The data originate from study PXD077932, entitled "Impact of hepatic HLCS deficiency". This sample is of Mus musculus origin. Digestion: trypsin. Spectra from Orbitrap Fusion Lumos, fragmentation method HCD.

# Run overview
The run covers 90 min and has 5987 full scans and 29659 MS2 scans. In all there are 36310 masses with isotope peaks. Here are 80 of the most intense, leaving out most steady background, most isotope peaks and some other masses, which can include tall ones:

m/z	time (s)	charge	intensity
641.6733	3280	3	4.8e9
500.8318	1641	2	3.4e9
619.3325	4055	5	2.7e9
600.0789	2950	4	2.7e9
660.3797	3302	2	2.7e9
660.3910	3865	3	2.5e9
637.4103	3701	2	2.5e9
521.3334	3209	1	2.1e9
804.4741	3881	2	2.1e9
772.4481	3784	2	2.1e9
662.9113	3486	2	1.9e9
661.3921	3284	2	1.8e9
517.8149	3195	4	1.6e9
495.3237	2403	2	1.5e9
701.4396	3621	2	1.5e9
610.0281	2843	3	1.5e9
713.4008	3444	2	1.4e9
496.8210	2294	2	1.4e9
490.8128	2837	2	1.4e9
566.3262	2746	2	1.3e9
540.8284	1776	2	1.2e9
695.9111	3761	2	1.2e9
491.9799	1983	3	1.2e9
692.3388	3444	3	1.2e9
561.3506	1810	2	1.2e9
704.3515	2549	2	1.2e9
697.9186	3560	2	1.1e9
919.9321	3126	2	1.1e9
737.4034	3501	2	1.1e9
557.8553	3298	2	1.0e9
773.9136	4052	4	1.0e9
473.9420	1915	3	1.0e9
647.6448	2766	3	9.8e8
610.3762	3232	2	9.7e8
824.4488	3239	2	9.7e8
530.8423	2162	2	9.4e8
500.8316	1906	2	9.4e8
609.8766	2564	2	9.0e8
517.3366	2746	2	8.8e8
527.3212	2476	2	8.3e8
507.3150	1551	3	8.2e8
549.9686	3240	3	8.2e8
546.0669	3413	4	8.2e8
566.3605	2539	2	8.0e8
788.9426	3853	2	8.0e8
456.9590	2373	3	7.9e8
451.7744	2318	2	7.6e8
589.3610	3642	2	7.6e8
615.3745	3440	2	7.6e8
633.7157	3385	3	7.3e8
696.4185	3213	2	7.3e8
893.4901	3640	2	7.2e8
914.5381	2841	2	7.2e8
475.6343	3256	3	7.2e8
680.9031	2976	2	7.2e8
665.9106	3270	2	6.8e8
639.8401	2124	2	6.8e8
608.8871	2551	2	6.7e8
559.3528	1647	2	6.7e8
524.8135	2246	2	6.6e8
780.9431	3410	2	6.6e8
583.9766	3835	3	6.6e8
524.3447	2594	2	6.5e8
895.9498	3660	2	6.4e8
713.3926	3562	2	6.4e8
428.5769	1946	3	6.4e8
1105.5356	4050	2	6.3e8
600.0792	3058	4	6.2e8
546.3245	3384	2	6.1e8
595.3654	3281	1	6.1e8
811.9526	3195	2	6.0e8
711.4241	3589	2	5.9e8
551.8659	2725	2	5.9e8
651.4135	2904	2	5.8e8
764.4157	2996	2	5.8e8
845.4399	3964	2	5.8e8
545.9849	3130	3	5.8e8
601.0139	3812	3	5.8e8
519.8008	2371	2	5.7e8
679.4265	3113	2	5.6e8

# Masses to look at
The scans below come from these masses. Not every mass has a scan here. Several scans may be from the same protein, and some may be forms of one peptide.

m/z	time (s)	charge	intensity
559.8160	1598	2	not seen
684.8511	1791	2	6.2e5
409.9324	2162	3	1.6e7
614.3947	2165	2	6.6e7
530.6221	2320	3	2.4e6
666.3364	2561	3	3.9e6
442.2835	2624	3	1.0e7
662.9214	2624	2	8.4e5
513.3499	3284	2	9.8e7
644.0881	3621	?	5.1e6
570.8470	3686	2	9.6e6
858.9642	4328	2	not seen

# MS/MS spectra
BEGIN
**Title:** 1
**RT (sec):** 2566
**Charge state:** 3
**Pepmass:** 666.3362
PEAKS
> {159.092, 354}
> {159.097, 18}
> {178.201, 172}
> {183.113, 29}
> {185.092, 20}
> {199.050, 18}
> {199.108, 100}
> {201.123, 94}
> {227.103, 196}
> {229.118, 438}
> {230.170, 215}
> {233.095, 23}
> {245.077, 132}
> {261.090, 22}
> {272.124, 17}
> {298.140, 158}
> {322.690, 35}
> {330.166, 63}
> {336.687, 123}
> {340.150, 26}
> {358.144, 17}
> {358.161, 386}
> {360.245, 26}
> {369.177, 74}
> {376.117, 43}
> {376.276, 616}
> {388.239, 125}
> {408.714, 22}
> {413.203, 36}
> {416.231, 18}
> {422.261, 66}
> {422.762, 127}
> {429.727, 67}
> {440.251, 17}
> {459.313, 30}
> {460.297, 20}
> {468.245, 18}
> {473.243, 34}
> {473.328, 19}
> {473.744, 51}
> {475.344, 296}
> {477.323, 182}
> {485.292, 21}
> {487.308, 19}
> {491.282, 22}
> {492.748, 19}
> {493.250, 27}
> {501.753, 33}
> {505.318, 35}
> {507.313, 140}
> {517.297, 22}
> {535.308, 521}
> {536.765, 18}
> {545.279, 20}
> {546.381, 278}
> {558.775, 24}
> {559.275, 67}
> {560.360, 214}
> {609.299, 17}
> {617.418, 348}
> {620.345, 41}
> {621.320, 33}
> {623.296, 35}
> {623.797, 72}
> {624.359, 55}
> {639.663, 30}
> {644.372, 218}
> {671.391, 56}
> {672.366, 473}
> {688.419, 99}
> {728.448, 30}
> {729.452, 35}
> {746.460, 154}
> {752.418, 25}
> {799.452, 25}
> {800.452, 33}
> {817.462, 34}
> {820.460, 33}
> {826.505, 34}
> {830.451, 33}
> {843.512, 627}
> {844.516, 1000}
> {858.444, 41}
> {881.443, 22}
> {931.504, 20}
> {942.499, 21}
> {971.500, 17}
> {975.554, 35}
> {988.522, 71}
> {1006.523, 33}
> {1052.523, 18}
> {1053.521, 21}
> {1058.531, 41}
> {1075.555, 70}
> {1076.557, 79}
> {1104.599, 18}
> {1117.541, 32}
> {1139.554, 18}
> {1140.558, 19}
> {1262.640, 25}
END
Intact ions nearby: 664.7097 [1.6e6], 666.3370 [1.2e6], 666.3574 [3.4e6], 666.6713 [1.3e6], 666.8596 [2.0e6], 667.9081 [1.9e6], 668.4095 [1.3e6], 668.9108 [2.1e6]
Assigned peaks:
- imm W, 159.092
- tag ion, 230.170
- b4^2, 336.687
- a2, 360.245
- y1, 376.276
- b2, 388.239
- b5^2, 429.727
- y2-18, 459.313
- y2-17, 460.297
- b6^2, 473.243
- y2, 477.323
- b7-18^2, 492.748
- b7^2, 501.753
- a3, 507.313
- b3-18, 517.297
- b3, 535.308
- b8^2, 558.775
- y3-64, 560.360
- b9^2, 623.296
- y3, 624.359
- a4, 644.372
- b4, 672.366
- y4-64, 688.419
- y4, 752.418
- y5-64, 817.462
- a5, 830.451
- b5, 858.444
- y6-64, 931.504
- y7-64, 988.522
- y7, 1052.523
- y7 13C, 1053.521
- y8-64, 1075.555
- y8-64 13C, 1076.557
- y8, 1139.554
- y8 13C, 1140.558
Hits:
- [TMT6plex]-GTFHWSGNEQM[Oxidation]TK[TMT6plex] 99%

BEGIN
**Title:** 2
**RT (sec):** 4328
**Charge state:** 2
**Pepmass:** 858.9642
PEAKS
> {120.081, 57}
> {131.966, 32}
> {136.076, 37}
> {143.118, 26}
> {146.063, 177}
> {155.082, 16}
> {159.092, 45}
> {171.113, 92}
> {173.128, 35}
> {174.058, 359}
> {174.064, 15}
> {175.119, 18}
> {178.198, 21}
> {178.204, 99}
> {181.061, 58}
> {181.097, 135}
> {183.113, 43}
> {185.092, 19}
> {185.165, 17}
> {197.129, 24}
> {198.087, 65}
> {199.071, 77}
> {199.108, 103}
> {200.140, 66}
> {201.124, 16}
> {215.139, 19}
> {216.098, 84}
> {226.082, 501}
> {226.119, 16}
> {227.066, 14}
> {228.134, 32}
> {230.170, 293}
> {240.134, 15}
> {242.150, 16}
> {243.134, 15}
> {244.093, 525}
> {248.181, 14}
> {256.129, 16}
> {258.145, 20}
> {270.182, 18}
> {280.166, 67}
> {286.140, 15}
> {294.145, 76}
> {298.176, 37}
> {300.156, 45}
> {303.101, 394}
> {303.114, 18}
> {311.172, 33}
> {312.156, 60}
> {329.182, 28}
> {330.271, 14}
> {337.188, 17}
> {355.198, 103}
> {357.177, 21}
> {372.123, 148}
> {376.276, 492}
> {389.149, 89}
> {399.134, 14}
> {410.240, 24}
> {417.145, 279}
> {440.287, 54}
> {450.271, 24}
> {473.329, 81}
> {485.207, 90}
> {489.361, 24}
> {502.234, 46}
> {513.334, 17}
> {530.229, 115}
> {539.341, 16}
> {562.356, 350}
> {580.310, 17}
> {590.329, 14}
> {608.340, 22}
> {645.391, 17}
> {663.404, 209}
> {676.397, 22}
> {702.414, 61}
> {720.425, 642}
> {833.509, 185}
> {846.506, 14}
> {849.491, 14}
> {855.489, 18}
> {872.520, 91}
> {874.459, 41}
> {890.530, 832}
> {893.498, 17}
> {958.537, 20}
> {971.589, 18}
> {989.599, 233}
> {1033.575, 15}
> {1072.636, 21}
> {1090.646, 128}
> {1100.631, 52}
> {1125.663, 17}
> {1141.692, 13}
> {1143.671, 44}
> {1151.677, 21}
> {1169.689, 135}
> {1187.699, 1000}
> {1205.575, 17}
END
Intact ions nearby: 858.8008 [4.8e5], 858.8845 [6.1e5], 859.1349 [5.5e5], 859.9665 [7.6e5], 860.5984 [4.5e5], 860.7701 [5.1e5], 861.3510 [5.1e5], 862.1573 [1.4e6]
Assigned peaks:
- internal GL-28, 143.118
- a1, 146.063
- imm W, 159.092
- internal GL, 171.113
- internal TV-28, 173.128
- b1, 174.058
- internal PT-18, 181.097
- internal TV-18, 183.113
- internal PT, 199.108
- internal NI-28, 200.140
- internal TV, 201.124
- internal EN-28, 216.098
- internal EN-18, 226.082
- internal NI, 228.134
- tag ion, 230.170
- internal TVG-18, 240.134
- internal EN, 244.093
- internal TVG, 258.145
- internal VGL, 270.182
- internal PTV-18, 280.166
- internal PTV, 298.176
- b2, 303.101
- internal GLGT, 329.182
- internal PTVG, 355.198
- internal ENI, 357.177
- y1, 376.276
- a3, 389.149
- b3-18, 399.134
- b3, 417.145
- a4, 502.234
- b4, 530.229
- y2, 562.356
- y3-18, 645.391
- y3, 663.404
- y4-18, 702.414
- y4, 720.425
- y5, 833.509
- y6-18, 872.520
- y6, 890.530
- y7-18, 971.589
- y7, 989.599
- y8-18, 1072.636
- y8, 1090.646
- y9-18, 1169.689
- y9, 1187.699
Hits:
- [Acetyl]-MENIPTVGLGTWK[TMT6plex] 99%

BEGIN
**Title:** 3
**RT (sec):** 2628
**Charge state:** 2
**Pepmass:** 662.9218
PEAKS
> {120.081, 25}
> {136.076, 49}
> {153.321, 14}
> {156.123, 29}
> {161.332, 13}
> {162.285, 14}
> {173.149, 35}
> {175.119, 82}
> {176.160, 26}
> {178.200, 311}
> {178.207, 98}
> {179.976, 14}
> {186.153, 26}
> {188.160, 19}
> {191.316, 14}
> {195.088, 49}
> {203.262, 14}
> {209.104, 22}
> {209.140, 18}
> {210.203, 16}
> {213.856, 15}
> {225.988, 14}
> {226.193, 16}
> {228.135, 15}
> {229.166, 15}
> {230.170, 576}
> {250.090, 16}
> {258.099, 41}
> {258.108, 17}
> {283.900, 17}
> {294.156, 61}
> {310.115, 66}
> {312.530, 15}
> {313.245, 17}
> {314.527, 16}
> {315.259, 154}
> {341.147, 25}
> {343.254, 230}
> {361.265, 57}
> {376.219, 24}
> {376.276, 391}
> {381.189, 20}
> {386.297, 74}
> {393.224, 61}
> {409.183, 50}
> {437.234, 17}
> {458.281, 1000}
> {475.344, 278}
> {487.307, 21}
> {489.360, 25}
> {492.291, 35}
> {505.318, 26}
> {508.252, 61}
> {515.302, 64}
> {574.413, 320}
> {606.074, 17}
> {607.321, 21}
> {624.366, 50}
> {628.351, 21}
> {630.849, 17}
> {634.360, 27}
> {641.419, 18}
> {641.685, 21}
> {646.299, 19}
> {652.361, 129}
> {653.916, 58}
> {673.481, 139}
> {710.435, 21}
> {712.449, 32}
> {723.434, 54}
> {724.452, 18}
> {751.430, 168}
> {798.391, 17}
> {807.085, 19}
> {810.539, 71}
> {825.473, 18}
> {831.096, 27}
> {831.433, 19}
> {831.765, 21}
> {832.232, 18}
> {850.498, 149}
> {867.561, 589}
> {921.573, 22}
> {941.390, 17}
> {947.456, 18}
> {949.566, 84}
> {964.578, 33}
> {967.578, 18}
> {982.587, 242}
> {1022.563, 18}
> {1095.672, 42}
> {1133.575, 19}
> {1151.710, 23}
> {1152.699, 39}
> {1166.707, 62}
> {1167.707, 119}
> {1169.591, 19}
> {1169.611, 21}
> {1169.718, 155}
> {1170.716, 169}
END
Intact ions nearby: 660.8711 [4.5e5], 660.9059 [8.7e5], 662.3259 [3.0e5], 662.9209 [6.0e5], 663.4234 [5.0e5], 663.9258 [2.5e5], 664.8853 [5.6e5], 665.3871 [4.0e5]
Assigned peaks:
- internal GH, 195.088
- tag ion, 230.170
- internal GHV, 294.156
- internal N[Deamidated]GH, 310.115
- a1, 315.259
- b1, 343.254
- b5^2, 376.219
- y1, 376.276
- internal GHVV, 393.224
- internal N[Deamidated]GHV, 409.183
- b2, 458.281
- y2, 475.344
- a3, 487.307
- b3, 515.302
- y3, 574.413
- a4, 624.366
- b4, 652.361
- precursor-18^2, 653.916
- y4, 673.481
- a5, 723.434
- b5, 751.430
- y5, 810.539
- b6, 850.498
- y6, 867.561
- a7, 921.573
- b7, 949.566
- y7, 982.587
Hits:
- [TMT6plex]-LN[Deamidated]GHVVVK[TMT6plex] 99%

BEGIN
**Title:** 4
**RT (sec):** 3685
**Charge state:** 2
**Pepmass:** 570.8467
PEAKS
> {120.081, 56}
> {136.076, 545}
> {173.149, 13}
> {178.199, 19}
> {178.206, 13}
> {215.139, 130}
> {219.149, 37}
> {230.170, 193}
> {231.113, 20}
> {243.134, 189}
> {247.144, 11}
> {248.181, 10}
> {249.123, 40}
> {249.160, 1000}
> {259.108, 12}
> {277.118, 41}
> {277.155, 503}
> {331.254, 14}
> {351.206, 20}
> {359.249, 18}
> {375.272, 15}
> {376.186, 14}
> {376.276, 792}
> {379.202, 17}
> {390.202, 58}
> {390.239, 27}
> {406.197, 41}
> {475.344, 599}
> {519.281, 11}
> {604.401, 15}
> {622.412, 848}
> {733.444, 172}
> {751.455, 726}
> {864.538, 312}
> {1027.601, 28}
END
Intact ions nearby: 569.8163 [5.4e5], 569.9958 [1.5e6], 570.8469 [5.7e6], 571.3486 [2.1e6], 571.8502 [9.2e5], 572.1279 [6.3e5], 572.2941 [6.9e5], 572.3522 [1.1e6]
Assigned peaks:
- imm F, 120.081
- imm Y, 136.076
- internal IE-28, 215.139
- internal FV-28, 219.149
- tag ion, 230.170
- internal IE, 243.134
- internal FV, 247.144
- internal EF-28, 249.123
- a2, 249.160
- internal EF-18, 259.108
- internal EF, 277.118
- b2, 277.155
- y1-17, 359.249
- internal EFV, 376.186
- y1, 376.276
- internal IEF, 390.202
- b3, 390.239
- internal YIE, 406.197
- y2, 475.344
- b4, 519.281
- y3-18, 604.401
- y3, 622.412
- y4-18, 733.444
- y4, 751.455
- y5, 864.538
- y6, 1027.601
Hits:
- LYIEFVK[TMT6plex] 99%

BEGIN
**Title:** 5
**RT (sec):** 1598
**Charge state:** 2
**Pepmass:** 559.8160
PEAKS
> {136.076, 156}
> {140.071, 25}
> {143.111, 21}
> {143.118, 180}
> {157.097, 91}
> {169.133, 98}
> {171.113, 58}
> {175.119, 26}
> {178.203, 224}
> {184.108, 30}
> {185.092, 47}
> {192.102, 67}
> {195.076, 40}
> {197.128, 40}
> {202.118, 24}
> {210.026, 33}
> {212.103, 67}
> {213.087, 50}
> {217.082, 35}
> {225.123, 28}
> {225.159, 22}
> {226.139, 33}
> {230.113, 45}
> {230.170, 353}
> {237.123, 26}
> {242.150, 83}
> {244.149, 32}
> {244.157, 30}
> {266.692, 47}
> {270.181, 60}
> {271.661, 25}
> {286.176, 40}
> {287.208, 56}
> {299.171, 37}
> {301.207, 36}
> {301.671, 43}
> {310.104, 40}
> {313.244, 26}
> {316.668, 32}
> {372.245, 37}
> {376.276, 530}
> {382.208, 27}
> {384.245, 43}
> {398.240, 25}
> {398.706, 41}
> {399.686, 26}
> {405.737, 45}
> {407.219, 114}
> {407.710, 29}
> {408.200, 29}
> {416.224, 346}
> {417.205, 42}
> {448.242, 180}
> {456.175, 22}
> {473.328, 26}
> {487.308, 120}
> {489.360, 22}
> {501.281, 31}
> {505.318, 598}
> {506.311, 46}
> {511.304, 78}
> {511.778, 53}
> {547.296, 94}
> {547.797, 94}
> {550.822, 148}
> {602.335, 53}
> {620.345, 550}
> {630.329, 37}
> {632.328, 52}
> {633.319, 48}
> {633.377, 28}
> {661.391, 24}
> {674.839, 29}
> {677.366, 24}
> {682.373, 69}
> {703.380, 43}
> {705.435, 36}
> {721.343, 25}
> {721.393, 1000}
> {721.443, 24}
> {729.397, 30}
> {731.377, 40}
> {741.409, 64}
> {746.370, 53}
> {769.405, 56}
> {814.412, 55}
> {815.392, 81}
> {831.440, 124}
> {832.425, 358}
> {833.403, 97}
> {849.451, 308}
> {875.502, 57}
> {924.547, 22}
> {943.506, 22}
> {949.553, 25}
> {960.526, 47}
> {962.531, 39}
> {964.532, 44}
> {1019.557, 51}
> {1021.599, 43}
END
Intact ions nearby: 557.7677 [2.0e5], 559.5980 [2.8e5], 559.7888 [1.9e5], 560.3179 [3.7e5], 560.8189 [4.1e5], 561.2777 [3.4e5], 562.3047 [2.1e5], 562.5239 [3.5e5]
Assigned peaks:
- internal GI-28, 143.118
- b2, 157.097
- internal GI, 171.113
- internal QT-28, 202.118
- internal QT-18, 212.103
- internal TD, 217.082
- internal QT, 230.113
- tag ion, 230.170
- internal IQ, 242.150
- b3, 270.181
- internal GIQ, 299.171
- y1, 376.276
- b4, 398.240
- y5-18^2, 416.224
- y2-18, 487.308
- y7-18^2, 501.281
- y2, 505.318
- y3-18, 602.335
- y3, 620.345
- y4-18, 703.380
- y4, 721.393
- y5-18, 831.440
- y5-17, 832.425
- y5, 849.451
- y6, 962.531
- y7, 1019.557
Hits:
- VGIQTDEK[TMT6plex] 99%

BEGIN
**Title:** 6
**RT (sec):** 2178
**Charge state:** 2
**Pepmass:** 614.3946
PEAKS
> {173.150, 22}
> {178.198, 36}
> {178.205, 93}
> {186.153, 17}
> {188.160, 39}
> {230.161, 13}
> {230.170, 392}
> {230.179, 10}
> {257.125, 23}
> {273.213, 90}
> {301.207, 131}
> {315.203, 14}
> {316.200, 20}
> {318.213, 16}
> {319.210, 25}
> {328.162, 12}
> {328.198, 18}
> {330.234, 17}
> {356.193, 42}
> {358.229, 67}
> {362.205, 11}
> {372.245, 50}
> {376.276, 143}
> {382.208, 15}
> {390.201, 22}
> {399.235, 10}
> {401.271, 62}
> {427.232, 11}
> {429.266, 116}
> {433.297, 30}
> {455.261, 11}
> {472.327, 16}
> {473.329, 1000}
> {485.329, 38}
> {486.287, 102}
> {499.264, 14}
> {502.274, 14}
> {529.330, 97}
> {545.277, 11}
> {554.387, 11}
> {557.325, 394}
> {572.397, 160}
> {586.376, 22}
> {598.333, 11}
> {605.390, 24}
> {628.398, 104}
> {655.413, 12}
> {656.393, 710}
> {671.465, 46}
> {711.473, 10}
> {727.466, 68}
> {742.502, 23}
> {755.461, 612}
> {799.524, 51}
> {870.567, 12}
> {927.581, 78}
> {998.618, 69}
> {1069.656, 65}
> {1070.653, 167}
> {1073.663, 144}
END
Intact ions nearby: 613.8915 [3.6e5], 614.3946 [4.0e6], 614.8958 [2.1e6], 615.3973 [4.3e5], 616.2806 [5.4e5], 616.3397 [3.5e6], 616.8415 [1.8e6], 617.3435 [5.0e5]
Assigned peaks:
- tag ion, 230.170
- internal GAGA, 257.125
- a1, 273.213
- b1, 301.207
- a2, 330.234
- b2, 358.229
- y1, 376.276
- a3, 401.271
- b3, 429.266
- y2, 473.329
- b4, 486.287
- a5, 529.330
- y3-18, 554.387
- b5, 557.325
- y3, 572.397
- precursor-18^2, 605.390
- a6, 628.398
- b6, 656.393
- y4, 671.465
- a7, 727.466
- y5, 742.502
- b7, 755.461
- y6, 799.524
- y7, 870.567
- y8, 927.581
Hits:
- [TMT6plex]-AGAGAVVPK[TMT6plex] 99%

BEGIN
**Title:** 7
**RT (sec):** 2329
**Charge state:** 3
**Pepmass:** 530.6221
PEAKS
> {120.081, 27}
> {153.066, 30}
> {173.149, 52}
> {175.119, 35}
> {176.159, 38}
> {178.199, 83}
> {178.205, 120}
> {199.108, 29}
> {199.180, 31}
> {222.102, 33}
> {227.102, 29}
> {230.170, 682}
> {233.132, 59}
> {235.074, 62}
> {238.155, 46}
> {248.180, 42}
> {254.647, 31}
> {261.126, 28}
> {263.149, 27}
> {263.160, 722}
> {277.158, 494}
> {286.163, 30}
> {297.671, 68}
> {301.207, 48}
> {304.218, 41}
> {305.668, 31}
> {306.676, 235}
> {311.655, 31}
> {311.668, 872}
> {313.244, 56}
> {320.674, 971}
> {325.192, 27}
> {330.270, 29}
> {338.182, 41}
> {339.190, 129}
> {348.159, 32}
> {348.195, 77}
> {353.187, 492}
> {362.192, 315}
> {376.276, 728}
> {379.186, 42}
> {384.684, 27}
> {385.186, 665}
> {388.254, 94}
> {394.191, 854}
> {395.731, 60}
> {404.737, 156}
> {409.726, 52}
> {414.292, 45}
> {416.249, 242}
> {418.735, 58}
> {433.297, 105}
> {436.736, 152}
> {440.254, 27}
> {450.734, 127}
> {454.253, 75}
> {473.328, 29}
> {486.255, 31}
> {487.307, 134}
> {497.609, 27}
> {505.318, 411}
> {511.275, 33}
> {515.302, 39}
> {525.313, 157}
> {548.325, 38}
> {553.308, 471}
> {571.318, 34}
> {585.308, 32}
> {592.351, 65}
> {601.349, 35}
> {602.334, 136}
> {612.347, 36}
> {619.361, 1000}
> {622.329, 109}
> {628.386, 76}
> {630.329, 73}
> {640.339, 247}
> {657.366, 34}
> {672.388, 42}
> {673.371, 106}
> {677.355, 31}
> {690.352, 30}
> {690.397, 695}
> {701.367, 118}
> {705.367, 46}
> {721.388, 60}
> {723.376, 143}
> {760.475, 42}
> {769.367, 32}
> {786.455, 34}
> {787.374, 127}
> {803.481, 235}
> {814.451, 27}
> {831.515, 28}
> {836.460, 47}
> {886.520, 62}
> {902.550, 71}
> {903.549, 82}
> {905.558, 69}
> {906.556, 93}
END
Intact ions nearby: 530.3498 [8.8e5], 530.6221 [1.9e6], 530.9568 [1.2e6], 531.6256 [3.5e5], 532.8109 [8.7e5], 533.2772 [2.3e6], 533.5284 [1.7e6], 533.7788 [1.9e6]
Assigned peaks:
- tag ion, 230.170
- internal M[Oxidation]L-28, 233.132
- internal SM[Oxidation], 235.074
- internal M[Oxidation]L, 261.126
- b2^2, 277.158
- b3-18^2, 311.668
- b3^2, 320.674
- internal SM[Oxidation]L, 348.159
- y1, 376.276
- b4-18^2, 385.186
- a1, 388.254
- b4^2, 394.191
- b1, 416.249
- b5^2, 450.734
- b6^2, 486.255
- y2-18, 487.307
- y2, 505.318
- a2, 525.313
- b2, 553.308
- y3-18, 601.349
- y3-17, 602.334
- a3, 612.347
- y3, 619.361
- b3-18, 622.329
- b3, 640.339
- y4-18, 672.388
- y4-17, 673.371
- y4, 690.397
- b4-64, 723.376
- b4-18, 769.367
- y5-17, 786.455
- b4, 787.374
- y5, 803.481
- b5-64, 836.460
- y6-64, 886.520
Hits:
- [TMT6plex]-WHSM[Oxidation]LANEK[TMT6plex] 99%

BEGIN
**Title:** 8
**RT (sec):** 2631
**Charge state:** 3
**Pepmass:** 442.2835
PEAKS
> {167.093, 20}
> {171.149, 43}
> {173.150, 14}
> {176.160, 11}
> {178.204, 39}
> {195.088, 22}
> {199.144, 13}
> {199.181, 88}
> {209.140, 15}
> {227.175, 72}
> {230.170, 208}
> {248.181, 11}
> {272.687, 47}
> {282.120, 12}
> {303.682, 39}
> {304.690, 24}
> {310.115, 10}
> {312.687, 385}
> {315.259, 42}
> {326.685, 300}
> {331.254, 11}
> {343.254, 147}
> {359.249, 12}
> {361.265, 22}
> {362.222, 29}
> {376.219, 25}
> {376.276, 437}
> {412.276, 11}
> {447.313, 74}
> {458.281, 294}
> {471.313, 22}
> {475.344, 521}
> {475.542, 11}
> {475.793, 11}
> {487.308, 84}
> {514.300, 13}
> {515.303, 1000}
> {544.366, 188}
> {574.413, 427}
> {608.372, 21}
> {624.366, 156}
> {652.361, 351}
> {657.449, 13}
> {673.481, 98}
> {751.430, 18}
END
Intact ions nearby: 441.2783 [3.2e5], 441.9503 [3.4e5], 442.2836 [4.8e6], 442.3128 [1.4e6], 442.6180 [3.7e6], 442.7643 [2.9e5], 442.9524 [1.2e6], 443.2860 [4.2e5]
The same neutral mass as scan 3, in a different charge state and at about the same time. The peaks in common include scan 3's b3, b4, b5, b5^2, y1, y2, y3 and y4.
Assigned peaks:
- internal GH-28, 167.093
- internal VV-28, 171.149
- internal GH, 195.088
- internal VV, 199.144
- tag ion, 230.170
- internal N[Deamidated]GH, 310.115
- a1, 315.259
- b4^2, 326.685
- b1, 343.254
- y1-17, 359.249
- b5^2, 376.219
- y1, 376.276
- b2, 458.281
- y2, 475.344
- a3, 487.308
- b3, 515.303
- y3, 574.413
- a4, 624.366
- b4, 652.361
- y4, 673.481
- b5, 751.430
Hits:
- [TMT6plex]-LN[Deamidated]GHVVVK[TMT6plex] 99%

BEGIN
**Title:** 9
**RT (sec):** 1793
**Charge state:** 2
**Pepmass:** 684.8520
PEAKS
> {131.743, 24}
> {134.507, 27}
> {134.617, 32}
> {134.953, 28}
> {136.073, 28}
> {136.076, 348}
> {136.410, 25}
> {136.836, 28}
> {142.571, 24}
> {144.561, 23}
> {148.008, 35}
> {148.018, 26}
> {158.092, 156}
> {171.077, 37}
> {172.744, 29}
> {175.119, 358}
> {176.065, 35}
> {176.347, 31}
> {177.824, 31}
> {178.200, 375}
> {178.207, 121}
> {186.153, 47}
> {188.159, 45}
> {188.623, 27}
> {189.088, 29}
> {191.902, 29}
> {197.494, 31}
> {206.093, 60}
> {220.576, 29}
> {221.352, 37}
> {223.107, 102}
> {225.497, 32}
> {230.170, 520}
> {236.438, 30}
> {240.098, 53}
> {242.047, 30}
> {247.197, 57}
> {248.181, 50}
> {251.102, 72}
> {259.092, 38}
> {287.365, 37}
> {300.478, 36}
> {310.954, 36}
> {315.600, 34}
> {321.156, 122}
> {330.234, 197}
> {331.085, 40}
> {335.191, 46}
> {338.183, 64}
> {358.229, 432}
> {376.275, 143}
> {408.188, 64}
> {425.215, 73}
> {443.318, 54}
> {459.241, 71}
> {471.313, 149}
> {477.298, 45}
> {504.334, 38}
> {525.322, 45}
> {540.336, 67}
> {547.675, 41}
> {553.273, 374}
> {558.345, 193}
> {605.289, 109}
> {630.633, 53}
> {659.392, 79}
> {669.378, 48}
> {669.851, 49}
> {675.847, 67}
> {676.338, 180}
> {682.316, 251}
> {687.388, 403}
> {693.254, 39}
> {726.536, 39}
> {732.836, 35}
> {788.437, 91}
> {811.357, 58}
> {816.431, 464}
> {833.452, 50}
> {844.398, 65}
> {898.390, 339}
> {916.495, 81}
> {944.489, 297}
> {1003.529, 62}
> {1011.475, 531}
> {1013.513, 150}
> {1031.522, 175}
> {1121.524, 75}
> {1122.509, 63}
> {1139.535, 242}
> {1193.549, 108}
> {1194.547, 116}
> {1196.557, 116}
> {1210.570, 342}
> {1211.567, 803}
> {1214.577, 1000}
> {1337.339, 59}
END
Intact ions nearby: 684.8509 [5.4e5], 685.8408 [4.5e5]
Assigned peaks:
- imm Y, 136.076
- y1-17, 158.092
- y1, 175.119
- internal SY-28, 223.107
- tag ion, 230.170
- internal SY, 251.102
- internal EE, 259.092
- y2-17, 321.156
- a1, 330.234
- y2, 338.183
- b1, 358.229
- y3-17, 408.188
- y3, 425.215
- a2, 443.318
- b2, 471.313
- b3-18, 540.336
- y4, 553.273
- b3, 558.345
- a4, 659.392
- b4-18, 669.378
- precursor-18^2, 675.847
- precursor-17^2, 676.338
- y5, 682.316
- b4, 687.388
- a5, 788.437
- y6, 811.357
- b5, 816.431
- y7, 898.390
- a6, 916.495
- b6, 944.489
- a7, 1003.529
- y8, 1011.475
- b7-18, 1013.513
- b7, 1031.522
Hits:
- [TMT6plex]-QLSEEQSYR 99%

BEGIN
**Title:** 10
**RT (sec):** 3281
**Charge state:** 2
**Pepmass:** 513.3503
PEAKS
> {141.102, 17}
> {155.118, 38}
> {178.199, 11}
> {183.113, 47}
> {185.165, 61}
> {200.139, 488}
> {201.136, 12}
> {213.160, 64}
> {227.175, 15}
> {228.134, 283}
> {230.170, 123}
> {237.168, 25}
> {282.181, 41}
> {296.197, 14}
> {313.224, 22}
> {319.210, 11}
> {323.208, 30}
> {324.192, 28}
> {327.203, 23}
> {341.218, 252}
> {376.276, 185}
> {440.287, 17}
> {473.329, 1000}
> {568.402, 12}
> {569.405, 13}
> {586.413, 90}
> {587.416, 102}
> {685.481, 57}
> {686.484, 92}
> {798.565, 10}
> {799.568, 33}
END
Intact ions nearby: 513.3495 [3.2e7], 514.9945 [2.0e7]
Assigned peaks:
- internal IV-28, 185.165
- a2, 200.139
- internal IV, 213.160
- internal LI, 227.175
- b2, 228.134
- tag ion, 230.170
- a3, 313.224
- b3-18, 323.208
- b3-17, 324.192
- b3, 341.218
- y1, 376.276
- b4, 440.287
- y2, 473.329
- y3-18, 568.402
- y3, 586.413
- y4, 685.481
- y5, 798.565
Hits:
- NLIVIPK[TMT6plex] 99%

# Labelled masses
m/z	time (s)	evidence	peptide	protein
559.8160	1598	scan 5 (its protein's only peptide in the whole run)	VGIQTDEK[TMT6plex]	Gsr (rests on one peptide)
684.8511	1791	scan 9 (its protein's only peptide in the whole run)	[TMT6plex]-QLSEEQSYR	Rgl3 (rests on one peptide)
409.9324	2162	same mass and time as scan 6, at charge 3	[TMT6plex]-AGAGAVVPK[TMT6plex]	Ndufs7
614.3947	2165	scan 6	[TMT6plex]-AGAGAVVPK[TMT6plex]	Ndufs7
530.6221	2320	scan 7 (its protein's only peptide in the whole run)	[TMT6plex]-WHSM[Oxidation]LANEK[TMT6plex]	Spryd4 (rests on one peptide)
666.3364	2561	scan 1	[TMT6plex]-GTFHWSGNEQM[Oxidation]TK[TMT6plex]	Mat2b
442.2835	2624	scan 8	[TMT6plex]-LN[Deamidated]GHVVVK[TMT6plex]	Mlec
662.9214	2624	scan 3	[TMT6plex]-LN[Deamidated]GHVVVK[TMT6plex]	Mlec
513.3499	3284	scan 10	NLIVIPK[TMT6plex]	Akr1e2
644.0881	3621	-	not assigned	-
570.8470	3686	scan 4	LYIEFVK[TMT6plex]	Mlec
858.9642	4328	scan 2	[Acetyl]-MENIPTVGLGTWK[TMT6plex]	Akr1e2

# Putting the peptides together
- Scans 2 and 10: 2 peptides of 1,5-anhydro-D-fructose reductase (Akr1e2, Q9DCT1). These scans cover residues 1-13 and 242-248 of its 301 residues.
- Scans 3, 4 and 8: 2 peptides of Malectin (Mlec, Q6ZQI3). These scans cover residues 143-150 and 190-196 of its 291 residues.